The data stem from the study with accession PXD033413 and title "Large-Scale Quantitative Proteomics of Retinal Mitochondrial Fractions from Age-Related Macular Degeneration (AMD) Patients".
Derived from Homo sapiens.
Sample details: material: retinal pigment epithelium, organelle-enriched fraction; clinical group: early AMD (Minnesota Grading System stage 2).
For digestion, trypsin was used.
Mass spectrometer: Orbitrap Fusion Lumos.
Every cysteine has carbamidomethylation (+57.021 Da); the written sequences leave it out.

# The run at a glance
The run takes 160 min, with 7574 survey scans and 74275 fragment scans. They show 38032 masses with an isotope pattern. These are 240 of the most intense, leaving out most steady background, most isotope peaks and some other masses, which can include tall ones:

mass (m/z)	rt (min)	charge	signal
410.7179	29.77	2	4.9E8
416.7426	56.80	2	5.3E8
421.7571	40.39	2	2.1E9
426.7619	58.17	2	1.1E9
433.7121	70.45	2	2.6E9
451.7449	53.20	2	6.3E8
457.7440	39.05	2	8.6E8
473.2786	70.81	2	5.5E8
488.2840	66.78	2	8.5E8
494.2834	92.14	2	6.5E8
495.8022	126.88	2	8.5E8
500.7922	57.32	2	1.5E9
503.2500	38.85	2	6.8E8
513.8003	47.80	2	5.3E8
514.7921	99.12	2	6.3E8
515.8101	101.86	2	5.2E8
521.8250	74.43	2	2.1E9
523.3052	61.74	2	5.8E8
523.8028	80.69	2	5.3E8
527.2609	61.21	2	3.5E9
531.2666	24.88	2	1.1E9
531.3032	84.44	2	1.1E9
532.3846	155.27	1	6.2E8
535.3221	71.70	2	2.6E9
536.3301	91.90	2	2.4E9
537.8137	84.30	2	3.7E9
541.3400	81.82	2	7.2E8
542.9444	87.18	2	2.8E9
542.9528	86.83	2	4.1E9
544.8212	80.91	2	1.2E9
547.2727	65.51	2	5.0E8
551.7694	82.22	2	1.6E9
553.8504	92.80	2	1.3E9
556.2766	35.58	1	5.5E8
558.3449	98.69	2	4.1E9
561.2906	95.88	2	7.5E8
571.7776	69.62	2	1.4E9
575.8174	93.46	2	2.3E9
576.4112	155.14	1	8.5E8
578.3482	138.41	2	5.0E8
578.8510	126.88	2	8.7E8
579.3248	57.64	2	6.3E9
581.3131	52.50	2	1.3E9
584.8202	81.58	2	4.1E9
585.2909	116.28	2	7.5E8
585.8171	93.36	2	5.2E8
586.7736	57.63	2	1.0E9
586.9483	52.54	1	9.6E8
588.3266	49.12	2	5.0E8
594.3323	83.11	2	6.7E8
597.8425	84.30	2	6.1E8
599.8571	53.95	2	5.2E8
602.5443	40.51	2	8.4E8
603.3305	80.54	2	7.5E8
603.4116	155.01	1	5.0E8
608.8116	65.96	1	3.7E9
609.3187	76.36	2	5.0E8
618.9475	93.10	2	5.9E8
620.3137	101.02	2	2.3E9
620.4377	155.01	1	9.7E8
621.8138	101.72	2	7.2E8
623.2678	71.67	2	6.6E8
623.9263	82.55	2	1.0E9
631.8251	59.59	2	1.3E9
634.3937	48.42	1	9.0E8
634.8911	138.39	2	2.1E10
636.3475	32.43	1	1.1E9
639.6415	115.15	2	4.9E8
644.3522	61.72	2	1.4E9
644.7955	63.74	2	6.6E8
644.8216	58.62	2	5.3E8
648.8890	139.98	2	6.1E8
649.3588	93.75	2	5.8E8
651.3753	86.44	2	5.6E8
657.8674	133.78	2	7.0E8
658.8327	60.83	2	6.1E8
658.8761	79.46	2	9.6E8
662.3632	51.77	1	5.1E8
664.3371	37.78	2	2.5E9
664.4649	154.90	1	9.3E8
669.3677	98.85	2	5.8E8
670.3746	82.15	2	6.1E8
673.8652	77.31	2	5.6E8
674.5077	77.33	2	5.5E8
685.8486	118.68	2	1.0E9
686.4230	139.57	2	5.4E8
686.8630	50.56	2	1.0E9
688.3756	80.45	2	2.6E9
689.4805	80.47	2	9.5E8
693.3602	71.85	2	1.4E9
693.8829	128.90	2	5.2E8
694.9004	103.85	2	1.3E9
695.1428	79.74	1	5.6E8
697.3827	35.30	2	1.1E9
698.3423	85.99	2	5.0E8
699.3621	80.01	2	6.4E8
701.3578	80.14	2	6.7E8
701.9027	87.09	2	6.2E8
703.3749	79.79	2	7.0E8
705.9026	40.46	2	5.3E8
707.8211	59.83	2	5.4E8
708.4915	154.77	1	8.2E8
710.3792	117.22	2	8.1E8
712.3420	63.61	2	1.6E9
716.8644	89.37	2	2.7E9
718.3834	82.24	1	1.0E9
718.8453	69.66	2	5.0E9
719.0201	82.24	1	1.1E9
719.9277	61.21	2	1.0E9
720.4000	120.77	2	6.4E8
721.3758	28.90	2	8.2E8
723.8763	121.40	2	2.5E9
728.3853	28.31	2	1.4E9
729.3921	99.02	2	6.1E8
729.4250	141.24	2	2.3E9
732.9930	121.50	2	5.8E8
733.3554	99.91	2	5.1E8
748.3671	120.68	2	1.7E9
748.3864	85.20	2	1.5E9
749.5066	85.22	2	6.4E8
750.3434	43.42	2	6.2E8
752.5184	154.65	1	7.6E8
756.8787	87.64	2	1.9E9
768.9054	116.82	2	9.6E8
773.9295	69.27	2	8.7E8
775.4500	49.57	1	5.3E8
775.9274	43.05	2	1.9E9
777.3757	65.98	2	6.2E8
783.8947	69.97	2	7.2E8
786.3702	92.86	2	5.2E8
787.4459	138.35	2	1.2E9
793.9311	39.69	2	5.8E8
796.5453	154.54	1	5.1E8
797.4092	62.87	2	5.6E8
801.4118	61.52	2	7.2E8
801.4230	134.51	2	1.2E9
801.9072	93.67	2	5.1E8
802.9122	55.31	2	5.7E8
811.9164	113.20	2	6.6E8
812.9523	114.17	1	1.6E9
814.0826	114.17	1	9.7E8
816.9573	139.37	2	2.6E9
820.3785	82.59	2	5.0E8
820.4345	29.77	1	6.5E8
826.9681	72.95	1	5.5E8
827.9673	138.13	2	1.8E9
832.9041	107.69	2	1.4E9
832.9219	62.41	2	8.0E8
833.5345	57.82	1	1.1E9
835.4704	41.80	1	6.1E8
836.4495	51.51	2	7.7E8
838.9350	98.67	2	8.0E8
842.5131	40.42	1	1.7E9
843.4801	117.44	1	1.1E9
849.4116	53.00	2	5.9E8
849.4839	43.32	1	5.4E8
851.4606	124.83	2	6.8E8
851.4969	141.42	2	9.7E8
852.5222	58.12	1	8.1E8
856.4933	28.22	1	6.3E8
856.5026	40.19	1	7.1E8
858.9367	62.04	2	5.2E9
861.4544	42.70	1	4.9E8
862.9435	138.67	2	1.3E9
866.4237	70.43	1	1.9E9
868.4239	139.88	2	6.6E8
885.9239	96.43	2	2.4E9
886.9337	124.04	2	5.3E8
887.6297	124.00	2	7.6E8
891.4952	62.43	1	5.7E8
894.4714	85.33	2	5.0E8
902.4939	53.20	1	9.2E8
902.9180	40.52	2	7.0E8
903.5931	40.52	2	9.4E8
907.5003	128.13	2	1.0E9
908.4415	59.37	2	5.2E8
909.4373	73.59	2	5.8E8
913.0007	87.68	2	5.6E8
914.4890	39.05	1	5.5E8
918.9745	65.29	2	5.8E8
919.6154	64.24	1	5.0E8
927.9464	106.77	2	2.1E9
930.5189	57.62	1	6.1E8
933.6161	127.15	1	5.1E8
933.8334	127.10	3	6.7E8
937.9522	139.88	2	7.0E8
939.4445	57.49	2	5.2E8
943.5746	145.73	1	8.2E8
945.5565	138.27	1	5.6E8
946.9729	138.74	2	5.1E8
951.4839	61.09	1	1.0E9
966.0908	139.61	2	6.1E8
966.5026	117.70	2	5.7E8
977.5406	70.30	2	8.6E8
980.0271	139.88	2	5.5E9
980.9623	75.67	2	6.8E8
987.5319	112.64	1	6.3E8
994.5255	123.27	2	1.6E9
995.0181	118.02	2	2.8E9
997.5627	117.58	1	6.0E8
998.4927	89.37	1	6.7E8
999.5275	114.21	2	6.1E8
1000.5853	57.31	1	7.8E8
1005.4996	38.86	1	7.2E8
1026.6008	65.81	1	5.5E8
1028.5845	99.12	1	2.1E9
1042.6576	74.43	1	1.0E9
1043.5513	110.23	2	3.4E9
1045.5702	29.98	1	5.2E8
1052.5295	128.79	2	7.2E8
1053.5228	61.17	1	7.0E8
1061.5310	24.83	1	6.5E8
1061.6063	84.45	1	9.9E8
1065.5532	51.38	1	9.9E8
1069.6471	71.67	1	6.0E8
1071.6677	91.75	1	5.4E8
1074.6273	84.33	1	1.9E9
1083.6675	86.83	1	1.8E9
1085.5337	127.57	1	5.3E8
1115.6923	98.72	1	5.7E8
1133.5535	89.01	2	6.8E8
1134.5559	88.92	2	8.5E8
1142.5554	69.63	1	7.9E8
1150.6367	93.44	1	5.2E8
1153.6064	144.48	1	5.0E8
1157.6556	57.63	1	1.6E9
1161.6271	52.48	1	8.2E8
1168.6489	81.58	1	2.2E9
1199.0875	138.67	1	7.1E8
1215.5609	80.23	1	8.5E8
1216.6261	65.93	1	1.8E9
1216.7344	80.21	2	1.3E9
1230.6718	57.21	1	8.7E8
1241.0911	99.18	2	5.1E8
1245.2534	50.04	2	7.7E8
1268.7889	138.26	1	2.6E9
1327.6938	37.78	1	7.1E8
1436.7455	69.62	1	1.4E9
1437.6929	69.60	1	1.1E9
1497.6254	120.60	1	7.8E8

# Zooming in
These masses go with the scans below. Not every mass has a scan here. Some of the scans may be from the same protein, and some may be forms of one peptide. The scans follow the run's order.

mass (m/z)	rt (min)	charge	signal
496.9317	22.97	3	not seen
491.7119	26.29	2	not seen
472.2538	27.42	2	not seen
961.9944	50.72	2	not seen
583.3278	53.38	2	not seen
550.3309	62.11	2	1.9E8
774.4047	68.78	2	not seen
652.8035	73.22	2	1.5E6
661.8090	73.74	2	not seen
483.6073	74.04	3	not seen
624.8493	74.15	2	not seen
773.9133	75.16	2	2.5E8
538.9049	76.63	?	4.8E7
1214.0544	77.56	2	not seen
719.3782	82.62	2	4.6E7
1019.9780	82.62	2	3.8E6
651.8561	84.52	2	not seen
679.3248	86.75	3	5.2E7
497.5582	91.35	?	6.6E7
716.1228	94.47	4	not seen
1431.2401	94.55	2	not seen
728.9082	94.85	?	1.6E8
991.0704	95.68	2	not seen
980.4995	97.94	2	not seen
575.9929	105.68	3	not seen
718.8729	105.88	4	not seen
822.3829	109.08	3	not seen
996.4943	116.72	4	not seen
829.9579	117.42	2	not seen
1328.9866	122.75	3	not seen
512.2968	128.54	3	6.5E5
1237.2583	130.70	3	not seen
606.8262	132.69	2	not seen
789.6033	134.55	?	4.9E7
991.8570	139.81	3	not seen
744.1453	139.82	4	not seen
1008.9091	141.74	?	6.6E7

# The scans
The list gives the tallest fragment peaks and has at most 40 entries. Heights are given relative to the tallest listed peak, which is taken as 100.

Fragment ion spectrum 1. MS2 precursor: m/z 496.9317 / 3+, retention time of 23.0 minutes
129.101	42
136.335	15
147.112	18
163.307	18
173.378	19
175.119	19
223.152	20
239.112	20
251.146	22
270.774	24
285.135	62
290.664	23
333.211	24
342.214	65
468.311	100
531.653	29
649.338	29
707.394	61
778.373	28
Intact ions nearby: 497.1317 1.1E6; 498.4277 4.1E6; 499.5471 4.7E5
What each peak is: -
Best hit: unknown

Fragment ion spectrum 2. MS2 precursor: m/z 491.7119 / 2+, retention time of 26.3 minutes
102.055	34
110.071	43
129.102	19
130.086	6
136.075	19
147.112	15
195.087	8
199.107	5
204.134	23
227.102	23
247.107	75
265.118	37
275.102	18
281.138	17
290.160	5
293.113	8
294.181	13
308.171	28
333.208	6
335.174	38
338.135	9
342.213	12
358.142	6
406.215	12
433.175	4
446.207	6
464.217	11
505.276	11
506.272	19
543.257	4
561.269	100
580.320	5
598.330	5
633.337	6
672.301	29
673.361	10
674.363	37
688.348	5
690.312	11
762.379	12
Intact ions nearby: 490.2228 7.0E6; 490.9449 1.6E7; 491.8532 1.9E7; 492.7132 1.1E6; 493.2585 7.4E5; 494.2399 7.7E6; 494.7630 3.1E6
What each peak is:
| m/z | ion |
|---|---|
| 147.11 | y1 +K |
| 204.13 | y2 +G |
| 335.17 | y3 +M |
| 464.22 | y4 +E |
| 561.27 | y5 +P |
| 281.14 | y5++ |
| 690.31 | y6 +E |
| 293.11 | b2 +EY |
| 129.10 | y1-H2O |
| 130.09 | y1-NH3 |
| 446.21 | y4-H2O |
| 543.26 | y5-H2O |
| 672.30 | y6-H2O |
| 275.10 | b2-H2O |
| 102.06 | a1 |
| 265.12 | a2 |
| 199.11 | int. EP-CO |
| 227.10 | int. EP |
| 358.14 | int. PEM |
| 136.08 | imm. Y |
Best hit: EYEPEMGK (confident)
Protein: Sarcoplasmic/endoplasmic reticulum calcium ATPase 2 (ATP2A2, P16615) (or a close relative)

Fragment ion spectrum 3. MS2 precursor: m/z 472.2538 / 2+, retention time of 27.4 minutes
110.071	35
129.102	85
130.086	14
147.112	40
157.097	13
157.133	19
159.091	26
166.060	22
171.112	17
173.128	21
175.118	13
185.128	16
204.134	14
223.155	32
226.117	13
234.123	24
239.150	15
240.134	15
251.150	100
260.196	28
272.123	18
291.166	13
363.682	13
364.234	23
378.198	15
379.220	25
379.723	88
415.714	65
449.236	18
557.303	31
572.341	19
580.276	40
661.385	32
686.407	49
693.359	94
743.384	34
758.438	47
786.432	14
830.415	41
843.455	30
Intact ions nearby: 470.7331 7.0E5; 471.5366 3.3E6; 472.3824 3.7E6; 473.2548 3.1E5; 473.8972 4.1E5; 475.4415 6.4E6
What each peak is:
| m/z | ion |
|---|---|
| 147.11 | y1 +K |
| 204.13 | y2 +G |
| 291.17 | y3 +S |
| 378.20 | y4 +S |
| 449.24 | y5 +A |
| 580.28 | y6 +M |
| 693.36 | y7 +L |
| 830.42 | y8 +H |
| 415.71 | y8++ |
| 251.15 | b2 +LH |
| 364.23 | b3 +L |
| 129.10 | y1-H2O |
| 130.09 | y1-NH3 |
| 223.16 | a2 |
| 110.07 | imm. H |
Best hit: LHLMASSGK (confident)
Protein: Intermembrane lipid transfer protein VPS13C (VPS13C, Q709C8)

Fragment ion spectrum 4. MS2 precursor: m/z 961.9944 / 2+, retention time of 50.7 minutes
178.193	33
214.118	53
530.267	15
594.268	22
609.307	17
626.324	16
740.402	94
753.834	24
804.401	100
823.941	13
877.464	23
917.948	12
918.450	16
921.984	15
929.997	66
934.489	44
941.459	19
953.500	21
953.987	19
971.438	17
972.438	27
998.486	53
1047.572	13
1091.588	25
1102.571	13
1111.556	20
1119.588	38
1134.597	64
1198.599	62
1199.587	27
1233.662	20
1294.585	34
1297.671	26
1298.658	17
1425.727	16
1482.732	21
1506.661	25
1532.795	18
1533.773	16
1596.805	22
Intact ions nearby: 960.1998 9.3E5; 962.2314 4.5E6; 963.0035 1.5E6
What each peak is:
| m/z | ion |
|---|---|
| 594.27 | y6 |
| 804.40 | y8 +PI |
| 941.46 | y9 +H |
| 998.49 | y10 +G |
| 1111.56 | y11 +L |
| 1198.60 | y12 +S |
| 1297.67 | y13 +V |
| 1425.73 | y15 +GA |
| 1482.73 | y16 +G |
| 1596.81 | y17 +N |
| 214.12 | b2 +VN |
| 626.32 | b7 |
| 1119.59 | b12 |
| 1533.77 | b16 |
| 530.27 | y6-CH4SO |
| 740.40 | y8-CH4SO |
| 877.46 | y9-CH4SO |
| 934.49 | y10-CH4SO |
| 1047.57 | y11-CH4SO |
| 1134.60 | y12-CH4SO |
| 1233.66 | y13-CH4SO |
| 1532.80 | y17-CH4SO |
| 609.31 | b7-NH3 |
| 1102.57 | b12-NH3 |
| 1091.59 | a12 |
| 930.00 | p-CH4SO++ |
| 953.50 | p-NH3++ |
Best hit: VNINGGAVSLGHPIGM(ox)SGAR (confident)
Protein: Acetyl-CoA acetyltransferase, mitochondrial (ACAT1, P24752)

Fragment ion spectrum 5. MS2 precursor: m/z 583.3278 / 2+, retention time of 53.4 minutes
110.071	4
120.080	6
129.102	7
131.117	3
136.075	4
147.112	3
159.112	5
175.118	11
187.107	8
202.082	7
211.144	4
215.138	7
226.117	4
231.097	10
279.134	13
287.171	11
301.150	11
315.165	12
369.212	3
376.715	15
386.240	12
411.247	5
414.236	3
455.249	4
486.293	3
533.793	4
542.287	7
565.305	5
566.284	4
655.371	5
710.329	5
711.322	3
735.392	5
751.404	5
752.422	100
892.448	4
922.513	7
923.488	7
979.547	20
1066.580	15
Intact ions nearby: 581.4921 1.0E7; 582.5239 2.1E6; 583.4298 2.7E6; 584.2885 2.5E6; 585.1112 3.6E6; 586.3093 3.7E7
What each peak is:
| m/z | ion |
|---|---|
| 175.12 | y1 +R |
| 411.25 | y3 +HV |
| 542.29 | y4 +M |
| 655.37 | y5 +L |
| 752.42 | y6 +P |
| 376.72 | y6++ |
| 979.55 | y9 +GGL |
| 1066.58 | y10 +S |
| 533.79 | y10++ |
| 187.11 | b2 +VS |
| 301.15 | b4 +GG |
| 414.24 | b5 +L |
| 735.39 | y6-NH3 |
| 226.12 | b3-H2O |
| 159.11 | a2 |
| 386.24 | a5 |
| 202.08 | int. SGG |
| 211.14 | int. LP |
| 315.17 | int. SGGL |
| 110.07 | imm. H |
Best hit: VSGGLPLMHVR (confident)
Protein: Intermembrane lipid transfer protein VPS13C (VPS13C, Q709C8)

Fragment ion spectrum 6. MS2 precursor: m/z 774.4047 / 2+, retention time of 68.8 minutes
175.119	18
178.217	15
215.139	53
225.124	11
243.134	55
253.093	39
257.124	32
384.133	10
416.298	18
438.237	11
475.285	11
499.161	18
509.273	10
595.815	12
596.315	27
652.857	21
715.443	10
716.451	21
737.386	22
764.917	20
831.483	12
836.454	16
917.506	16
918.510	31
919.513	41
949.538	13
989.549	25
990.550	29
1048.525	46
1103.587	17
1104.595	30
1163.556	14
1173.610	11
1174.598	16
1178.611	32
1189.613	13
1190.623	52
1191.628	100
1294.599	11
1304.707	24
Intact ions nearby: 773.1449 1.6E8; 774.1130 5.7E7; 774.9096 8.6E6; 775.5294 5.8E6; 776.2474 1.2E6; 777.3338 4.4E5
What each peak is:
| m/z | ion |
|---|---|
| 438.24 | y3 +YQK |
| 509.27 | y4 +A |
| 737.39 | y6 +VE |
| 836.45 | y7 +V |
| 949.54 | y8 +L |
| 1178.61 | y10 +N(deam)N |
| 257.12 | b3 +AAN |
Best hit: AANLN(deam)NLVVEAYQK (possible); alternatively AANLNN(deam)LVVEAYQK (possible)
Same sequence; the site is what is uncertain.
Protein: Integrin beta-8 (ITGB8, P26012)

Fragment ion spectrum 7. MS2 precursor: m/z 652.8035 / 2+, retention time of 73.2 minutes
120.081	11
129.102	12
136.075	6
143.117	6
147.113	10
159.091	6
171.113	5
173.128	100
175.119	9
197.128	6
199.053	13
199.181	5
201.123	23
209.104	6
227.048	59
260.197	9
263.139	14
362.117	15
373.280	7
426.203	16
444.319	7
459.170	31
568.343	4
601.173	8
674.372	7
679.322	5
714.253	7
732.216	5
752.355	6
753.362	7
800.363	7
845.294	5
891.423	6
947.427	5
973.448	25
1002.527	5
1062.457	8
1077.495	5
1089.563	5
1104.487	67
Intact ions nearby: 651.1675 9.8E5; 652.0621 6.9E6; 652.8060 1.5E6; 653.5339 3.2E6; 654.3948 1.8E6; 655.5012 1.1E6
What each peak is:
| m/z | ion |
|---|---|
| 147.11 | y1 +K |
| 260.20 | y2 +L |
| 373.28 | y3 +L |
| 444.32 | y4 +A |
| 674.37 | y6 +DD |
| 973.45 | y9 +D(-h2o)SD |
| 1104.49 | y10 +M |
| 201.12 | b2 +SL |
| 129.10 | y1-H2O |
| 173.13 | a2 |
Best hit: SLMD(-h2o)SDDDALLK (possible); alternatively SLMDSD(-h2o)DDALLK (possible); alternatively SLMDS(-h2o)DDDALLK (unlikely)
Same sequence; the site is what is uncertain.
Protein: Short-chain dehydrogenase/reductase 3 (DHRS3, O75911)

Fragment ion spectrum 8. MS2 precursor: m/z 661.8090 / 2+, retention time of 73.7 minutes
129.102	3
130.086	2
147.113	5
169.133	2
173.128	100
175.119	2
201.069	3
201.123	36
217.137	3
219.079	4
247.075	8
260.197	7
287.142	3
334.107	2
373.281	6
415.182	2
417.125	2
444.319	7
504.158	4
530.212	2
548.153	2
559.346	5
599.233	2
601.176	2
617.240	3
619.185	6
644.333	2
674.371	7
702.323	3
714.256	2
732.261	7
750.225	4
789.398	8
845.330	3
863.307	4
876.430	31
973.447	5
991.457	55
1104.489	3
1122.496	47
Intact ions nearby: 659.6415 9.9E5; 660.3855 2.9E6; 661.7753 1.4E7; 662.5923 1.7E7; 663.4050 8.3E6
What each peak is:
| m/z | ion |
|---|---|
| 147.11 | y1 +K |
| 260.20 | y2 +L |
| 373.28 | y3 +L |
| 444.32 | y4 +A |
| 559.35 | y5 +D |
| 674.37 | y6 +D |
| 789.40 | y7 +D |
| 876.43 | y8 +S |
| 991.46 | y9 +D |
| 1122.50 | y10 +M |
| 201.12 | b2 +SL |
| 129.10 | y1-H2O |
| 130.09 | y1-NH3 |
| 973.45 | y9-H2O |
| 1104.49 | y10-H2O |
| 173.13 | a2 |
| 219.08 | int. MD-CO |
| 247.08 | int. MD |
| 334.11 | int. MDS |
| 415.18 | int. DDAL |
| 417.13 | int. DDDA |
Best hit: SLMDSDDDALLK (confident)
Protein: Short-chain dehydrogenase/reductase 3 (DHRS3, O75911)

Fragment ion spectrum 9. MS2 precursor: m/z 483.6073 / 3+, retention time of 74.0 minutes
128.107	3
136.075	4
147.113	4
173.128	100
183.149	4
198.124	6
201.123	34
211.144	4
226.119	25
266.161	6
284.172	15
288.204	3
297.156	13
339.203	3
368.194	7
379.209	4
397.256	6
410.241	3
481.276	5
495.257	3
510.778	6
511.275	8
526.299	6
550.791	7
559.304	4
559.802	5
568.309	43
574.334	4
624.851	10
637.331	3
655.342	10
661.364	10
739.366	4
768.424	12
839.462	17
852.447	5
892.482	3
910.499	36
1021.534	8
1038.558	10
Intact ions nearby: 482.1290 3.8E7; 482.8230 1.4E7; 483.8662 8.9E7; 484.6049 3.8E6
What each peak is:
| m/z | ion |
|---|---|
| 147.11 | y1 +K |
| 284.17 | y2 +H |
| 397.26 | y3 +I |
| 526.30 | y4 +E |
| 655.34 | y5 +E |
| 768.42 | y6 +L |
| 839.46 | y7 +A |
| 910.50 | y8 +A |
| 1038.56 | y9 +Q |
| 568.31 | y10++ +P |
| 379.21 | y10+++ |
| 624.85 | y11++ +L |
| 201.12 | b2 +SI |
| 266.16 | y2-H2O |
| 637.33 | y5-H2O |
| 892.48 | y8-H2O |
| 1021.53 | y9-NH3 |
| 510.78 | y9-H2O++ |
| 511.28 | y9-NH3++ |
| 559.30 | y10-H2O++ |
| 559.80 | y10-NH3++ |
| 173.13 | a2 |
| 183.15 | int. LP-CO |
| 198.12 | int. PQ-CO |
| 211.14 | int. LP |
| 226.12 | int. PQ |
| 297.16 | int. PQA |
| 339.20 | int. LPQ |
| 368.19 | int. PQAA |
| 410.24 | int. LPQA |
| 481.28 | int. PQAAL |
Best hit: SILPQAALEEIHK (confident)
Protein: Short-chain dehydrogenase/reductase 3 (DHRS3, O75911)

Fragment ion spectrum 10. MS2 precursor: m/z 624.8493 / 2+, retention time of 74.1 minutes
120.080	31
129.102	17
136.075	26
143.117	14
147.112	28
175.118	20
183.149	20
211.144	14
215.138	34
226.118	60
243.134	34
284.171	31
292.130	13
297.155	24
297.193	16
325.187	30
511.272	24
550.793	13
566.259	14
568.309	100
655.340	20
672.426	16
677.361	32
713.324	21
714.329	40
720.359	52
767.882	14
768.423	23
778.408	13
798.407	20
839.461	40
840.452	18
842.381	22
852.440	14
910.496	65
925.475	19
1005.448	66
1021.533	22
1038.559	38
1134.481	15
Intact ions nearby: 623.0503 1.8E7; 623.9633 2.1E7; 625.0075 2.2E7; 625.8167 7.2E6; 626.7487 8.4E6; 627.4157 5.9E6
Compared with scan 9, the neutral mass is about 200.12 Da lighter. Recurring here: that scan's y1, y2, y5, y6, y7, y8, y9 and y10++.
What each peak is:
| m/z | ion |
|---|---|
| 147.11 | y1 +K |
| 284.17 | y2 +H |
| 655.34 | y5 +EEI |
| 768.42 | y6 +L |
| 839.46 | y7 +A |
| 910.50 | y8 +A |
| 1038.56 | y9 +Q |
| 568.31 | y10++ +P |
| 211.14 | b2 +LP |
| 852.44 | b8 |
| 129.10 | y1-H2O |
| 1021.53 | y9-NH3 |
| 511.27 | y9-NH3++ |
| 183.15 | a2 |
| 297.16 | int. PQA |
Best hit: LPQAALEEIHK (confident)
Protein: Short-chain dehydrogenase/reductase 3 (DHRS3, O75911)

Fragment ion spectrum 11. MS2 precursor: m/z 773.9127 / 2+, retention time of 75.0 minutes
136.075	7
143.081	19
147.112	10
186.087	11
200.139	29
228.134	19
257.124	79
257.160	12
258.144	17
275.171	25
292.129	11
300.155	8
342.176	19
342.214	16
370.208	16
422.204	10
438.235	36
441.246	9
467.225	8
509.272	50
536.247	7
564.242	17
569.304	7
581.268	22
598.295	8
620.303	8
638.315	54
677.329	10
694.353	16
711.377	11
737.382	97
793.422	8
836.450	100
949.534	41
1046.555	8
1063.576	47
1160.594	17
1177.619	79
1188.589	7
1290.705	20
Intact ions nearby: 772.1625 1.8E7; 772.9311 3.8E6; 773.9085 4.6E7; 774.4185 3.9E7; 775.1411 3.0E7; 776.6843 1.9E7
What each peak is:
| m/z | ion |
|---|---|
| 147.11 | y1 +K |
| 275.17 | y2 +Q |
| 438.24 | y3 +Y |
| 509.27 | y4 +A |
| 638.32 | y5 +E |
| 737.38 | y6 +V |
| 836.45 | y7 +V |
| 949.53 | y8 +L |
| 1063.58 | y9 +N |
| 1177.62 | y10 +N |
| 1290.71 | y11 +L |
| 143.08 | b2 +AA |
| 257.12 | b3 +N |
| 370.21 | b4 +L |
| 598.30 | b6 +NN |
| 711.38 | b7 +L |
| 257.16 | y2-H2O |
| 258.14 | y2-NH3 |
| 620.30 | y5-H2O |
| 1046.56 | y9-NH3 |
| 1160.59 | y10-NH3 |
| 467.23 | b5-NH3 |
| 581.27 | b6-NH3 |
| 694.35 | b7-NH3 |
| 793.42 | b8-NH3 |
| 342.21 | a4 |
| 186.09 | int. AN |
| 200.14 | int. NL-CO |
| 228.13 | int. NL |
| 292.13 | int. YQ |
| 300.16 | int. VEA |
| 342.18 | int. NLN |
| 441.25 | int. NNLV |
| 136.08 | imm. Y |
Best hit: AANLNNLVVEAYQK (confident)
Protein: Integrin beta-8 (ITGB8, P26012)

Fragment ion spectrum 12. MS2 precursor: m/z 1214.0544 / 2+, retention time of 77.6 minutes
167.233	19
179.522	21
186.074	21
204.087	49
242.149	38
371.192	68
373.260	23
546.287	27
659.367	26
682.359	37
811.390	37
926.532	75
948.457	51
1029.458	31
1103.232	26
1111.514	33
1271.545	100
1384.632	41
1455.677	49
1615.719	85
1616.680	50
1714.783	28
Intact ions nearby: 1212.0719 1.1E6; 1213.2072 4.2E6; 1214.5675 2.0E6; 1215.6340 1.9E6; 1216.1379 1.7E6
What each peak is:
| m/z | ion |
|---|---|
| 682.36 | y6 |
| 811.39 | y7 +E |
| 948.46 | y8 +H |
| 1111.51 | y9 +Y |
| 1271.55 | y10 +C |
| 1384.63 | y11 +I |
| 1455.68 | y12 +A |
| 1615.72 | y13 +C |
| 1714.78 | y14 +V |
| 242.15 | b2 +LQ |
| 371.19 | b3 +E |
Best hit: LQEINDVCAICYHEFTTSAR (confident)
Protein: E3 ubiquitin-protein ligase RNF139 (RNF139, Q8WU17)

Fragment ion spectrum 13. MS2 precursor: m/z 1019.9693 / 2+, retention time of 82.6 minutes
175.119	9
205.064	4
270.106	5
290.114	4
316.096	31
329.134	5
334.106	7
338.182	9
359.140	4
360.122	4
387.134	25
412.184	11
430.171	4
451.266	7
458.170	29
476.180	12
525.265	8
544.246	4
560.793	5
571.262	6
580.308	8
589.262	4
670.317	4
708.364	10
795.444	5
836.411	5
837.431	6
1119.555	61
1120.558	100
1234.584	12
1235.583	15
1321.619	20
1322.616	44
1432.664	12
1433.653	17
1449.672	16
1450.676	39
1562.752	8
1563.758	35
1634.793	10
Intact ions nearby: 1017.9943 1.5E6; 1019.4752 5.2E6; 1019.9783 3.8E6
What each peak is:
| m/z | ion |
|---|---|
| 175.12 | y1 +R |
| 338.18 | y2 +Y |
| 451.27 | y3 +L |
| 580.31 | y4 +E |
| 708.36 | y5 +Q |
| 1119.56 | y8 +PWQ |
| 1234.58 | y9 +D |
| 1321.62 | y10 +S |
| 1449.67 | y11 +Q |
| 1562.75 | y12 +L |
| 334.11 | b3 +EGM(ox) |
| 476.18 | b5 +AA |
| 589.26 | b6 +L |
| 270.11 | b3-CH4SO |
| 316.10 | b3-H2O |
| 387.13 | b4-H2O |
| 412.18 | b5-CH4SO |
| 458.17 | b5-H2O |
| 525.27 | b6-CH4SO |
| 205.06 | int. GM(ox) |
| 290.11 | int. M(ox)AA |
| 1120.56 | y8 isotope |
| 1235.58 | y9 isotope |
| 1322.62 | y10 isotope |
| 1450.68 | y11 isotope |
| 1563.76 | y12 isotope |
Best hit: EGM(ox)AALQSDPWQQELYR at M+1 (probable)
Protein: Very long-chain specific acyl-CoA dehydrogenase, mitochondrial (ACADVL, P49748)

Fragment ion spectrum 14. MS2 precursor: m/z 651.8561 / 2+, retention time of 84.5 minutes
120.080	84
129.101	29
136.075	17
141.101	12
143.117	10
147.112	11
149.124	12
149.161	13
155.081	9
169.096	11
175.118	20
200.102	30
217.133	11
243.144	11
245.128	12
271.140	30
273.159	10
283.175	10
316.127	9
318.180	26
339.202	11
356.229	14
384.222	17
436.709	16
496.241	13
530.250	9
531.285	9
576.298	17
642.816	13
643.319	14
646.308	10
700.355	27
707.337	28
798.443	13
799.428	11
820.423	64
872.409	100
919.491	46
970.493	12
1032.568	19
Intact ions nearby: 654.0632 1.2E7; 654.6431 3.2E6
What each peak is:
| m/z | ion |
|---|---|
| 147.11 | y1 +K |
| 576.30 | y6 |
| 707.34 | y7 +M |
| 820.42 | y8 +L |
| 919.49 | y9 +V |
| 1032.57 | y10 +L |
| 200.10 | b3 +GAA |
| 271.14 | b4 +A |
| 384.22 | b5 +L |
| 129.10 | y1-H2O |
| 243.14 | a4 |
| 356.23 | a5 |
Best hit: GAAALVLMTADAAK (confident)
Protein: Acetyl-CoA acetyltransferase, mitochondrial (ACAT1, P24752)

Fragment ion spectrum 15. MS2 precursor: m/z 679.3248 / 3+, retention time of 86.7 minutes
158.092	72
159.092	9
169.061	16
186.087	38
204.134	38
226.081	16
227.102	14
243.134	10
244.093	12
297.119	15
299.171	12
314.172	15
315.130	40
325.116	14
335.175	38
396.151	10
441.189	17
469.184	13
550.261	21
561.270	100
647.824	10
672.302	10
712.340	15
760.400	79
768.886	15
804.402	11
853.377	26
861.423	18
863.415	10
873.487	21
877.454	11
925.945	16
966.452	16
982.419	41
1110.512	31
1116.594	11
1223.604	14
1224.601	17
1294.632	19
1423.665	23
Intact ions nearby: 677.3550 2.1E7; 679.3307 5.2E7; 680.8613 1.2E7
Relative to scan 2, this peptide measures about 1053.54 Da heavier. Shared peaks include scan 2's y2, y3 and y5.
What each peak is:
| m/z | ion |
|---|---|
| 204.13 | y2 +GK |
| 335.18 | y3 +M |
| 561.27 | y5 +PE |
| 853.38 | y7 +YE |
| 982.42 | y8 +E |
| 1110.51 | y9 +K |
| 1223.60 | y10 +L |
| 1294.63 | y11 +A |
| 647.82 | y11++ |
| 1423.67 | y12 +E |
| 712.34 | y12++ |
| 768.89 | y13++ +I |
| 804.40 | y14++ +A |
| 861.42 | y15++ +N |
| 925.95 | y16++ +E |
| 186.09 | b2 +NA |
| 315.13 | b3 +E |
| 672.30 | y6-H2O |
| 169.06 | b2-NH3 |
| 297.12 | b3-H2O |
| 158.09 | a2 |
| 226.08 | int. EN-H2O |
| 227.10 | int. EP |
| 243.13 | int. IE |
| 244.09 | int. EN |
| 299.17 | int. NAI |
| 314.17 | int. AIE |
| 1224.60 | y10 isotope |
Best hit: NAENAIEALKEYEPEMGK (confident)
Protein: Sarcoplasmic/endoplasmic reticulum calcium ATPase 2 (ATP2A2, P16615) (or a close relative)
Probably co-isolated: QNGWLPISAMNK, 2+, precursor 679.85. Ions: y5 550.26, y7 760.40, y8 873.49, y10 1116.59

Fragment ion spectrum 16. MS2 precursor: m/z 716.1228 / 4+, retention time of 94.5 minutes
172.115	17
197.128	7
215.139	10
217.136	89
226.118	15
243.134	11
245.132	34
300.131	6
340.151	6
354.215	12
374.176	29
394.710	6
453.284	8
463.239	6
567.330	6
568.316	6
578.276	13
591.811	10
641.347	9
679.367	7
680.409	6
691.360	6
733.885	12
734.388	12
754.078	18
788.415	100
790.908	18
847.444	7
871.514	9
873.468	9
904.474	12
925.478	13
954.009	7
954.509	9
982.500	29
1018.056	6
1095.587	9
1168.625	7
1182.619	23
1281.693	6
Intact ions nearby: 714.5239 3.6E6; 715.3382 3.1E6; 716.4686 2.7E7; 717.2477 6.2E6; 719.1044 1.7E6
What each peak is:
| m/z | ion |
|---|---|
| 578.28 | y6 |
| 691.36 | y7 +I |
| 788.42 | y8 +P |
| 394.71 | y8++ |
| 925.48 | y9 +H |
| 463.24 | y9++ |
| 982.50 | y10 +G |
| 1095.59 | y11 +L |
| 1182.62 | y12 +S |
| 591.81 | y12++ |
| 733.89 | y16++ |
| 847.44 | y18++ +IN |
| 904.47 | y19++ +N |
| 954.01 | y20++ +V |
| 1018.06 | y21++ +K |
| 754.08 | y23+++ +PQ |
| 245.13 | b2 +ML |
| 374.18 | b3 +E |
| 1168.63 | b10 |
| 1281.69 | b11 +I |
| 641.35 | b11++ |
| 790.91 | b15++ |
| 217.14 | a2 |
| 954.51 | p+++ |
| 215.14 | int. LE-CO |
| 226.12 | int. PQ |
| 243.13 | int. LE |
| 300.13 | int. NGGA |
| 354.22 | int. PQK |
| 453.28 | int. PQKV |
| 567.33 | int. PQKVN |
| 734.39 | y16++ isotope |
Best hit: MLEIDPQKVNINGGAVSLGHPIGMSGAR (confident)
Protein: Acetyl-CoA acetyltransferase, mitochondrial (ACAT1, P24752)

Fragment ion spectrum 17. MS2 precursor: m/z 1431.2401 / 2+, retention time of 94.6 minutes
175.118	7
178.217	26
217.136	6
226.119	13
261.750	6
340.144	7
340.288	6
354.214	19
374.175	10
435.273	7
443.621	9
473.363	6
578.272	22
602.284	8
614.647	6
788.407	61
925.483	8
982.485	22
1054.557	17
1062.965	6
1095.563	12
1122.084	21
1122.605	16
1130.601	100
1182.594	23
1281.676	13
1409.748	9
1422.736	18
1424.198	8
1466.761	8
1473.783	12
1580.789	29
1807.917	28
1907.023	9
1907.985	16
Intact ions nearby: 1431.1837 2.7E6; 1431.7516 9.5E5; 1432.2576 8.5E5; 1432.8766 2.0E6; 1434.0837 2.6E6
Same neutral mass as scan 16, in a different charge state and at about the same time. Recurring here: scan 16's b3, b11, y6, y8, y9, y10, y11 and y12.
What each peak is:
| m/z | ion |
|---|---|
| 175.12 | y1 +R |
| 578.27 | y6 |
| 788.41 | y8 +PI |
| 925.48 | y9 +H |
| 982.49 | y10 +G |
| 1095.56 | y11 +L |
| 1182.59 | y12 +S |
| 1409.75 | y15 +GAV |
| 1466.76 | y16 +G |
| 1807.92 | y19 +NIN |
| 1907.02 | y20 +V |
| 1130.60 | y23++ +PQK |
| 374.18 | b3 +MLE |
| 602.28 | b5 +ID |
| 1054.56 | b9 |
| 1281.68 | b11 +NI |
| 1580.79 | b15 |
| 1122.08 | y23-NH3++ |
| 217.14 | a2 |
| 1422.74 | p-NH3++ |
| 226.12 | int. PQ |
| 354.21 | int. PQK |
Best hit: MLEIDPQKVNINGGAVSLGHPIGMSGAR (confident)
Protein: Acetyl-CoA acetyltransferase, mitochondrial (ACAT1, P24752)

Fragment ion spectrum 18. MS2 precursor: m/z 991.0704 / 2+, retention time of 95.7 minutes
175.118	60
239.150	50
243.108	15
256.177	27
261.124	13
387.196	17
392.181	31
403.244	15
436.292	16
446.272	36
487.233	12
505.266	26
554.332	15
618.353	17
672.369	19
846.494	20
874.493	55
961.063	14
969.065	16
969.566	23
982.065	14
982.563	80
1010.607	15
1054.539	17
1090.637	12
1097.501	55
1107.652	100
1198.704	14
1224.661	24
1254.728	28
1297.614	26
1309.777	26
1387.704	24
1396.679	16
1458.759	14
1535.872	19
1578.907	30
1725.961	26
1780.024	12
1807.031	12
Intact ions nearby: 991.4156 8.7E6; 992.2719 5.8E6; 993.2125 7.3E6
What each peak is:
| m/z | ion |
|---|---|
| 175.12 | y1 +R |
| 446.27 | y4 +TVA |
| 672.37 | y6 +PE |
| 1010.61 | y9 +PLK |
| 1107.65 | y10 +P |
| 554.33 | y10++ |
| 1254.73 | y11 +F |
| 1578.91 | y14 +PNL |
| 1725.96 | y15 +F |
| 256.18 | b2 +VR |
| 403.24 | b3 +F |
| 874.49 | b7 |
| 1309.78 | b11 |
| 1535.87 | b13 +PE |
| 1807.03 | b16 +TVA |
| 1090.64 | y10-NH3 |
| 239.15 | b2-NH3 |
| 846.49 | a7 |
| 982.07 | p-H2O++ |
| 982.56 | p-NH3++ |
| 436.29 | int. PPLK |
Best hit: VRFPNLFPPLKPETVAR (confident)
Protein: Short-chain dehydrogenase/reductase 3 (DHRS3, O75911)

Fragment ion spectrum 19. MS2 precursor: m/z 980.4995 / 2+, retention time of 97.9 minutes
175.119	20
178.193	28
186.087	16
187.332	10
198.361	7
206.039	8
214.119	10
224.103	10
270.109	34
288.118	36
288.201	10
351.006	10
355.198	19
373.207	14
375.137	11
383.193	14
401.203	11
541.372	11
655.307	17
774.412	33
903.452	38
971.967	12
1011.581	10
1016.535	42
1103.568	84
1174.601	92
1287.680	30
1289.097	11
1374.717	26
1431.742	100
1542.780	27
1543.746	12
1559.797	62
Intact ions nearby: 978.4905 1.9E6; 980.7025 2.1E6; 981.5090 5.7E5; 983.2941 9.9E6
What each peak is:
| m/z | ion |
|---|---|
| 175.12 | y1 +R |
| 288.20 | y2 +I |
| 774.41 | y7 |
| 903.45 | y8 +E |
| 1016.54 | y9 +L |
| 1103.57 | y10 +S |
| 1174.60 | y11 +A |
| 1287.68 | y12 +L |
| 1374.72 | y13 +S |
| 1431.74 | y14 +G |
| 1559.80 | y15 +Q |
| 288.12 | b3 +ESA |
| 401.20 | b4 +I |
| 1542.78 | y15-NH3 |
| 270.11 | b3-H2O |
| 383.19 | b4-H2O |
| 655.31 | b7-H2O |
| 373.21 | a4 |
| 186.09 | int. QG |
Best hit: ESAIQGSLASLEAEQASIR (confident)
Protein: FYVE and coiled-coil domain-containing protein 1 (FYCO1, Q9BQS8)

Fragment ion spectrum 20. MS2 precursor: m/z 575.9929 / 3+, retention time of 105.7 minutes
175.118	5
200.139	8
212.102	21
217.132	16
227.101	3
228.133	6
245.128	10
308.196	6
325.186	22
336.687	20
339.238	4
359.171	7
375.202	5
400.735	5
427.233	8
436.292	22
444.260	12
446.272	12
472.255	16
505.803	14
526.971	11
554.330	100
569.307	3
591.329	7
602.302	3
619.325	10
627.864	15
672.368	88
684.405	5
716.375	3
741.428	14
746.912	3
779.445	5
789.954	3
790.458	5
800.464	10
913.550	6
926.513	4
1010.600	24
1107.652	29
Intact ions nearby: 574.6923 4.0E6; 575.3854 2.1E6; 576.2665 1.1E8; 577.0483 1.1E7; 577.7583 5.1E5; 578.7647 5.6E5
Relative to scan 18, this peptide measures about 255.17 Da lighter. The peaks in common include that scan's y1, y4, y6, y9, y10 and y10++. Shifted by that mass: scan 18's b7 to 619.33 (b5 here).
What each peak is:
| m/z | ion |
|---|---|
| 175.12 | y1 +R |
| 446.27 | y4 +TVA |
| 672.37 | y6 +PE |
| 336.69 | y6++ |
| 800.46 | y7 +K |
| 400.74 | y7++ |
| 913.55 | y8 +L |
| 1010.60 | y9 +P |
| 505.80 | y9++ |
| 1107.65 | y10 +P |
| 554.33 | y10++ |
| 627.86 | y11++ +F |
| 684.41 | y12++ +L |
| 741.43 | y13++ +N |
| 789.95 | y14++ +P |
| 526.97 | y14+++ |
| 245.13 | b2 +FP |
| 359.17 | b3 +N |
| 472.26 | b4 +L |
| 619.33 | b5 +F |
| 716.38 | b6 +P |
| 926.51 | b8 +PL |
| 602.30 | b5-NH3 |
| 217.13 | a2 |
| 444.26 | a4 |
| 591.33 | a5 |
| 200.14 | int. NL-CO |
| 212.10 | int. PN |
| 227.10 | int. PE |
| 228.13 | int. NL |
| 308.20 | int. PPL |
| 325.19 | int. PNL |
| 339.24 | int. PLK |
| 375.20 | int. NLF |
| 436.29 | int. PPLK |
| 569.31 | int. PNLFP |
| 790.46 | y14++ isotope |
Best hit: FPNLFPPLKPETVAR (confident)
Protein: Short-chain dehydrogenase/reductase 3 (DHRS3, O75911)

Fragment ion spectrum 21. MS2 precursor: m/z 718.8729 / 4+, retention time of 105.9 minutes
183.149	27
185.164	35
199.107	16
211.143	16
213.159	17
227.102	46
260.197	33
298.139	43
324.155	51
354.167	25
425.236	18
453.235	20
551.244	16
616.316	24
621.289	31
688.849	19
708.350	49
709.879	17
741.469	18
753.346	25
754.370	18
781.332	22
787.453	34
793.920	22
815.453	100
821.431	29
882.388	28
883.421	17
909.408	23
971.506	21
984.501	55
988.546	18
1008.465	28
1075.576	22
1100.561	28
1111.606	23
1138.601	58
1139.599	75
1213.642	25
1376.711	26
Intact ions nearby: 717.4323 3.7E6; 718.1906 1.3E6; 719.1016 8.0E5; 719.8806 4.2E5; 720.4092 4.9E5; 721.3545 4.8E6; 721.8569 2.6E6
What each peak is:
| m/z | ion |
|---|---|
| 260.20 | y2 +IK |
| 741.47 | y6 |
| 971.51 | y8 +DD |
| 1100.56 | y9 +E |
| 1213.64 | y10 +L |
| 1376.71 | y11 +Y |
| 688.85 | y11++ |
| 793.92 | y13++ +PL |
| 213.16 | b2 +VL |
| 821.43 | b15-H2O++ |
| 185.16 | a2 |
Best hit: VLQNGGDKLETMPLYLEDDIRPDIK (probable)
Protein: Stearoyl-CoA desaturase (SCD, O00767)

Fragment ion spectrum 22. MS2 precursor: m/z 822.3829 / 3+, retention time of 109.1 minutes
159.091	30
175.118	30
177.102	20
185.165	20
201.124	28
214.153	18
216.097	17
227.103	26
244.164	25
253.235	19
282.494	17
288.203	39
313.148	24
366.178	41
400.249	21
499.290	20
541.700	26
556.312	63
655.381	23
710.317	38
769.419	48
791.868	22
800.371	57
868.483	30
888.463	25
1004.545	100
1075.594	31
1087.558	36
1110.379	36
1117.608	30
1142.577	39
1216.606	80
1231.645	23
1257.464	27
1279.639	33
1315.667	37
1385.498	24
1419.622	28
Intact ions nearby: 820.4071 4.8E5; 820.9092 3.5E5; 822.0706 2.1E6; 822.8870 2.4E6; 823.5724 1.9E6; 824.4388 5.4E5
What each peak is:
| m/z | ion |
|---|---|
| 244.16 | y2 +PK |
| 556.31 | y5 +PQS |
| 655.38 | y6 +V |
| 769.42 | y7 +N |
| 868.48 | y8 +V |
| 1110.38 | b8 |
| 1257.46 | b9 +F |
| 1385.50 | b10 +Q |
| 313.15 | int. PQS |
Best hit: SECCYHCLFQVLVNVPQSPK (probable)
Protein: Heparan-alpha-glucosaminide N-acetyltransferase (HGSNAT, Q68CP4)

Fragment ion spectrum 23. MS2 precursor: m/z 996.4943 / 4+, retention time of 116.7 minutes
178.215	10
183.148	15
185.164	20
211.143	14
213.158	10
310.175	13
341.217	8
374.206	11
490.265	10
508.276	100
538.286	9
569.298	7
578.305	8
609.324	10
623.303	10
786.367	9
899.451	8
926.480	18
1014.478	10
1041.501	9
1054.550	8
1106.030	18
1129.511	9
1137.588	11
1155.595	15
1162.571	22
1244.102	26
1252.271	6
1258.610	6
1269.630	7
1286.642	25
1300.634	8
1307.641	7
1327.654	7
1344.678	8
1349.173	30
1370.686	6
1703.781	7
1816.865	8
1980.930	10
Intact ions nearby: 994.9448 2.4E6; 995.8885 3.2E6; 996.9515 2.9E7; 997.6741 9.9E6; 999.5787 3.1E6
Compared with scan 21, the neutral mass is about 1110.49 Da heavier. The peaks in common include that scan's b2. Moved by the same mass, divided by the ion's charge: scan 21's y2 to 1370.69 (y11 here), y11++ to 1244.10 (y20++ here), y13++ to 1349.17 (y22++ here).
What each peak is:
| m/z | ion |
|---|---|
| 310.18 | y2 +YK |
| 508.28 | y4 +PT |
| 623.30 | y5 +D |
| 786.37 | y6 +Y |
| 899.45 | y7 +I |
| 1014.48 | y8 +D |
| 1129.51 | y9 +D |
| 1370.69 | y11 +IK |
| 926.48 | y15++ |
| 1041.50 | y17++ +DD |
| 1106.03 | y18++ +E |
| 1162.57 | y19++ +L |
| 1244.10 | y20++ +Y |
| 1300.63 | y21++ +L |
| 1349.17 | y22++ +P |
| 213.16 | b2 +VL |
| 341.22 | b3 +Q |
| 569.30 | b6 +NGG |
| 1054.55 | b10 |
| 1155.60 | b11 +T |
| 578.31 | b11++ |
| 1286.64 | b12 +M |
| 490.27 | y4-H2O |
| 1137.59 | b11-H2O |
| 1269.63 | b12-NH3 |
| 185.16 | a2 |
| 183.15 | int. PL-CO |
| 211.14 | int. PL |
| 374.21 | int. PLY |
Best hit: VLQNGGDKLETMPLYLEDDIRPDIKDDIYDPTYK (confident)
Protein: Stearoyl-CoA desaturase (SCD, O00767)

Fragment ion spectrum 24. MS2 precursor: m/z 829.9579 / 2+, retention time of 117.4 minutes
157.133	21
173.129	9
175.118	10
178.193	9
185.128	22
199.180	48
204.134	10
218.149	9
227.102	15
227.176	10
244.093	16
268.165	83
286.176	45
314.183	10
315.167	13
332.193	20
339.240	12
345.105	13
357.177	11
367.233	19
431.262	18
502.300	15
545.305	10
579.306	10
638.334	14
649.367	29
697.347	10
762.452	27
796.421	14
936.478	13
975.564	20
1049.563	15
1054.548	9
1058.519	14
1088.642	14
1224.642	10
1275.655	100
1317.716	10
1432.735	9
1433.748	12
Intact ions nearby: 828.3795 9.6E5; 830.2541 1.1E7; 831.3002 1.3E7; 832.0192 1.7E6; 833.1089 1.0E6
What each peak is:
| m/z | ion |
|---|---|
| 204.13 | y2 +GK |
| 332.19 | y3 +Q |
| 431.26 | y4 +V |
| 502.30 | y5 +A |
| 649.37 | y6 +F |
| 762.45 | y7 +I |
| 975.56 | y9 +NV |
| 1088.64 | y10 +I |
| 1317.72 | y12 +N(deam)N |
| 1432.74 | y13 +D |
| 227.18 | b2 +LI |
| 314.18 | y3-H2O |
| 315.17 | y3-NH3 |
| 199.18 | a2 |
| 345.11 | int. DN(deam)N |
| 1433.75 | y13 isotope |
Best hit: LIDN(deam)NINVIFAVQGK (possible); alternatively LIDNN(deam)INVIFAVQGK (possible)
Same sequence; the site is what is uncertain.
Protein: Integrin beta-8 (ITGB8, P26012)

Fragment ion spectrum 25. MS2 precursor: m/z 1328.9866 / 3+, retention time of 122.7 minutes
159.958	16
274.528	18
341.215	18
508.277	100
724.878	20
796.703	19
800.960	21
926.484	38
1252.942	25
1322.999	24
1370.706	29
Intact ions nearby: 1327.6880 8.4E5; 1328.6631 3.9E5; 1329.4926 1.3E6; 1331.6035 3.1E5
What each peak is:
| m/z | ion |
|---|---|
| 508.28 | y4 |
| 1370.71 | y11 |
| 341.22 | b3 +VLQ |
| 926.48 | b9 |
| 1323.00 | p-NH3+++ |
Best hit: VLQN(deam)GGDKLETMPLYLEDDIRPDIKDDIYDPTYK at M+1 (possible); alternatively VLQNGGDKLETMPLYLEDDIRPDIKDDIYDPTYK at M+2 (unlikely)
The 1 Da shift has two readings: isotope or deamidation.
Protein: Stearoyl-CoA desaturase (SCD, O00767), if the peptide is right

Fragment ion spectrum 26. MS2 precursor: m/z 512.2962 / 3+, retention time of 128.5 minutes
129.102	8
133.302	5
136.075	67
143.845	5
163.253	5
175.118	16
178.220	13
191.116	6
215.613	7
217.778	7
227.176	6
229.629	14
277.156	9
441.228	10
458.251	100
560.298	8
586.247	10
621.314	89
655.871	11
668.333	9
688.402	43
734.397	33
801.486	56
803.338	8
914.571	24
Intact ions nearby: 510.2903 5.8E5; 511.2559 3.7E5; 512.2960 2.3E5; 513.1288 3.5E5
What each peak is:
| m/z | ion |
|---|---|
| 175.12 | y1 +R |
| 458.25 | y3 +PW |
| 229.63 | y3++ |
| 621.31 | y4 +Y |
| 734.40 | y5 +I |
| 688.40 | b6 |
| 801.49 | b7 +L |
| 914.57 | b8 +I |
| 441.23 | y3-NH3 |
| 227.18 | int. LI |
| 277.16 | int. IY |
| 136.08 | imm. Y |
Best hit: KLFLGELIYPWR (probable)
Protein: Isoform 2 of Phosphatidylinositol N-acetylglucosaminyltransferase subunit Q (PIGQ, Q9BRB3-2)

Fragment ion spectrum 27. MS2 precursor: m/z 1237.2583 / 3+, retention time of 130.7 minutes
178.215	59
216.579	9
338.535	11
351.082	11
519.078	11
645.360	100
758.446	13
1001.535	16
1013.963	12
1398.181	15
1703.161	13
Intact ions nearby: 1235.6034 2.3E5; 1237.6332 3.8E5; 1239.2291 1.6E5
What each peak is:
| m/z | ion |
|---|---|
| 645.36 | y6 |
| 1001.54 | y9 +NLE |
| 1398.18 | y26++ |
Best hit: MELSQPEVSEDFEEDGLGVLPAFTSNLERGGVEK at M+1 (possible)
Protein: Protein mono-ADP-ribosyltransferase PARP4 (PARP4, Q9UKK3), if the peptide is right

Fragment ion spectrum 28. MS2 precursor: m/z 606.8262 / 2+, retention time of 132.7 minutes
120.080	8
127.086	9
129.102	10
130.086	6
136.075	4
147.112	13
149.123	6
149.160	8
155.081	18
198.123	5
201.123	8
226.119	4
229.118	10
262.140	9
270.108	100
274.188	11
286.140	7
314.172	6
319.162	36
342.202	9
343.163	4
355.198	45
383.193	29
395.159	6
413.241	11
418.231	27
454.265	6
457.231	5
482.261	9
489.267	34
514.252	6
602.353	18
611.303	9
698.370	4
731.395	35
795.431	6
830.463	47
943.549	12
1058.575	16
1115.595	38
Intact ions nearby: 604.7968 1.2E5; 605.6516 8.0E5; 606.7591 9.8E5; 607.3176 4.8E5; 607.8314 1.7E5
What each peak is:
| m/z | ion |
|---|---|
| 147.11 | y1 +K |
| 262.14 | y2 +D |
| 319.16 | y3 +G |
| 418.23 | y4 +V |
| 489.27 | y5 +A |
| 602.35 | y6 +I |
| 731.40 | y7 +E |
| 830.46 | y8 +V |
| 943.55 | y9 +I |
| 1058.58 | y10 +D |
| 1115.60 | y11 +G |
| 155.08 | b2 +PG |
| 270.11 | b3 +D |
| 383.19 | b4 +I |
| 482.26 | b5 +V |
| 611.30 | b6 +E |
| 795.43 | b8 +IA |
| 129.10 | y1-H2O |
| 130.09 | y1-NH3 |
| 127.09 | a2 |
| 355.20 | a4 |
| 454.27 | a5 |
| 201.12 | int. DI-CO |
| 229.12 | int. DI |
| 286.14 | int. GDI |
| 314.17 | int. EIA |
| 342.20 | int. IVE |
| 343.16 | int. AVGD |
| 413.24 | int. VEIA |
| 457.23 | int. DIVE |
Best hit: PGDIVEIAVGDK (confident)
Protein: Sarcoplasmic/endoplasmic reticulum calcium ATPase 2 (ATP2A2, P16615)

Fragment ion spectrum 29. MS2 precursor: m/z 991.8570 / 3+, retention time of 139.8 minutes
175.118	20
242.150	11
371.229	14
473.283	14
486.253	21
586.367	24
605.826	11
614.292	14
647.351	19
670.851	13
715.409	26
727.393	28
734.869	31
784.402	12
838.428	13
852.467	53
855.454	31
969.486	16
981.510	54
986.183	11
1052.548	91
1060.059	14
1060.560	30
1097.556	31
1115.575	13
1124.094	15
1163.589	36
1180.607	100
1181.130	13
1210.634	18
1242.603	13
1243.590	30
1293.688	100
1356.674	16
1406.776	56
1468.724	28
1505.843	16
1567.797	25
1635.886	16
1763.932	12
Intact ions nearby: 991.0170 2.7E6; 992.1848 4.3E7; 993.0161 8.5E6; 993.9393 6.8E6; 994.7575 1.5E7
What each peak is:
| m/z | ion |
|---|---|
| 175.12 | y1 +R |
| 473.28 | y4 +NLA |
| 586.37 | y5 +L |
| 715.41 | y6 +E |
| 852.47 | y7 +H |
| 981.51 | y8 +E |
| 1052.55 | y9 +A |
| 1180.61 | y10 +Q |
| 1293.69 | y11 +L |
| 647.35 | y11++ |
| 1406.78 | y12 +I |
| 1505.84 | y13 +V |
| 1763.93 | y15 +EE |
| 1060.06 | y19++ |
| 1124.09 | y20++ +Q |
| 371.23 | b3 +KLE |
| 486.25 | b4 +D |
| 727.39 | b6 +QL |
| 855.45 | b7 +Q |
| 1097.56 | b10 +GGQ |
| 1210.63 | b11 +L |
| 605.83 | b11++ |
| 1468.72 | b13 +EE |
| 734.87 | b13++ |
| 1567.80 | b14 +V |
| 784.40 | b14++ |
| 1163.59 | y10-NH3 |
| 1115.58 | y20-NH3++ |
| 838.43 | b7-NH3 |
| 986.18 | p-NH3+++ |
| 242.15 | int. QL |
| 1060.56 | y19++ isotope |
Best hit: KLEDQLQGGQLEEVILQAEHELNLAR (confident)
Protein: NADH dehydrogenase [ubiquinone] 1 alpha subcomplex subunit 5 (NDUFA5, Q16718)

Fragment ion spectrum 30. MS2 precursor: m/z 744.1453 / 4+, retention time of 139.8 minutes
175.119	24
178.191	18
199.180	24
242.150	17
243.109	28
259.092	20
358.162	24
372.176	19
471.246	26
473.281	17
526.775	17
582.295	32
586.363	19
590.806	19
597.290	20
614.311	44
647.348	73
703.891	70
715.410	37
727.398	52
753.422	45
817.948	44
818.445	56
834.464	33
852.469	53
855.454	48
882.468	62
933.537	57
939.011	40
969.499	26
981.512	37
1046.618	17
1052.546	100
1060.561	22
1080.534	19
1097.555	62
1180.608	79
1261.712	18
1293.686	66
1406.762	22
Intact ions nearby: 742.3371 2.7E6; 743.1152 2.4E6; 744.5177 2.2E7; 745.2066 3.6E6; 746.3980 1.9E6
The same neutral mass as scan 29, at another charge and at about the same time. The peaks in common include scan 29's y6, y7, y8, y9, y10, y11, y11++ and y12.
What each peak is:
| m/z | ion |
|---|---|
| 175.12 | y1 +R |
| 473.28 | y4 +NLA |
| 586.36 | y5 +L |
| 715.41 | y6 +E |
| 852.47 | y7 +H |
| 981.51 | y8 +E |
| 1052.55 | y9 +A |
| 526.78 | y9++ |
| 1180.61 | y10 +Q |
| 590.81 | y10++ |
| 1293.69 | y11 +L |
| 647.35 | y11++ |
| 1406.76 | y12 +I |
| 703.89 | y12++ |
| 753.42 | y13++ +V |
| 817.95 | y14++ +E |
| 882.47 | y15++ +E |
| 939.01 | y16++ +L |
| 614.31 | b5 |
| 727.40 | b6 +L |
| 855.45 | b7 +Q |
| 969.50 | b9 +GG |
| 1097.56 | b10 +Q |
| 834.46 | y7-H2O |
| 582.30 | y10-NH3++ |
| 597.29 | b5-NH3 |
| 1080.53 | b10-NH3 |
| 242.15 | int. QL |
| 243.11 | int. QGG |
| 259.09 | int. EE |
| 358.16 | int. LED |
| 372.18 | int. LEE |
| 471.25 | int. LEEV |
| 818.45 | y14++ isotope |
Best hit: KLEDQLQGGQLEEVILQAEHELNLAR (confident)
Protein: NADH dehydrogenase [ubiquinone] 1 alpha subcomplex subunit 5 (NDUFA5, Q16718)

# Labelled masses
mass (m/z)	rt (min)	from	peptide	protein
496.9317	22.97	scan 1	no label	-
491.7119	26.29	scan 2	EYEPEMGK	ATP2A2 (or a close relative)
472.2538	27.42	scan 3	LHLMASSGK	VPS13C
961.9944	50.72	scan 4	VNINGGAVSLGHPIGM(ox)SGAR	ACAT1
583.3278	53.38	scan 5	VSGGLPLMHVR	VPS13C
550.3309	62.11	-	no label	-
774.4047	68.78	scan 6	AANLN(deam)NLVVEAYQK (site uncertain)	ITGB8
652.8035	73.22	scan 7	SLMD(-h2o)SDDDALLK (site uncertain)	DHRS3
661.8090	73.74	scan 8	SLMDSDDDALLK	DHRS3
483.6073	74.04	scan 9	SILPQAALEEIHK	DHRS3
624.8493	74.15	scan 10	LPQAALEEIHK	DHRS3
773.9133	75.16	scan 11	AANLNNLVVEAYQK	ITGB8
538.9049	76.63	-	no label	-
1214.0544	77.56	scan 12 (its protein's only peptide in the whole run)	LQEINDVCAICYHEFTTSAR	RNF139 (rests on one peptide)
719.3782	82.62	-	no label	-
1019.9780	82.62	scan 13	EGM(ox)AALQSDPWQQELYR at M+1	ACADVL
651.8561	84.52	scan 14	GAAALVLMTADAAK	ACAT1
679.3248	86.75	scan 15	NAENAIEALKEYEPEMGK	ATP2A2 (or a close relative)
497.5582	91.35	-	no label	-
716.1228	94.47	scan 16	MLEIDPQKVNINGGAVSLGHPIGMSGAR	ACAT1
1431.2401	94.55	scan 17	MLEIDPQKVNINGGAVSLGHPIGMSGAR	ACAT1
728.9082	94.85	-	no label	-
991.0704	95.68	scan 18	VRFPNLFPPLKPETVAR	DHRS3
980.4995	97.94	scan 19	ESAIQGSLASLEAEQASIR	FYCO1
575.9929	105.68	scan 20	FPNLFPPLKPETVAR	DHRS3
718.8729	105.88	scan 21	VLQNGGDKLETMPLYLEDDIRPDIK	SCD
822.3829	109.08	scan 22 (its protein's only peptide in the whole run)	SECCYHCLFQVLVNVPQSPK	HGSNAT (rests on one peptide)
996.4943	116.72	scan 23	VLQNGGDKLETMPLYLEDDIRPDIKDDIYDPTYK	SCD
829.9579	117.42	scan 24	LIDN(deam)NINVIFAVQGK (site uncertain)	ITGB8
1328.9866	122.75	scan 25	VLQN(deam)GGDKLETMPLYLEDDIRPDIKDDIYDPTYK at M+1 (only a guess)	SCD, if the peptide is right
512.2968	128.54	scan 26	KLFLGELIYPWR	PIGQ
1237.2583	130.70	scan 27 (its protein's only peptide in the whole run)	MELSQPEVSEDFEEDGLGVLPAFTSNLERGGVEK at M+1 (uncertain)	PARP4, if the peptide is right (rests on one peptide)
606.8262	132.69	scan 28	PGDIVEIAVGDK	ATP2A2
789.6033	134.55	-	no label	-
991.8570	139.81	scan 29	KLEDQLQGGQLEEVILQAEHELNLAR	NDUFA5
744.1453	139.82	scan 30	KLEDQLQGGQLEEVILQAEHELNLAR	NDUFA5
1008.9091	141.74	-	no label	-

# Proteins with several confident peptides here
- Scans 2, 15 and 28: 3 peptides of Sarcoplasmic/endoplasmic reticulum calcium ATPase 2 (ATP2A2, P16615). These scans cover residues 111-128 and 147-158 of its 1042 residues. 2 of the peptides could also come from a close relative.
- Scans 3 and 5: 2 peptides of Intermembrane lipid transfer protein VPS13C (VPS13C, Q709C8). These scans cover residues 806-816 and 1974-1982 of its 3753 residues.
- Scans 4, 14, 16 and 17: 3 peptides of Acetyl-CoA acetyltransferase, mitochondrial (ACAT1, P24752). These scans cover residues 289-302 and 366-393 of its 427 residues.
- Scans 6, 11 and 24: 2 peptides of Integrin beta-8 (ITGB8, P26012). These scans cover residues 332-346 and 370-383 of its 769 residues.
- Scans 7, 8, 9, 10, 18 and 20: 5 peptides of Short-chain dehydrogenase/reductase 3 (DHRS3, O75911). These scans cover residues 131-142, 232-248 and 275-287 of its 302 residues.
- Scans 21 and 23: 2 peptides of Stearoyl-CoA desaturase (SCD, O00767). These scans cover residues 27-60 of its 359 residues. Scan 25 may belong here too.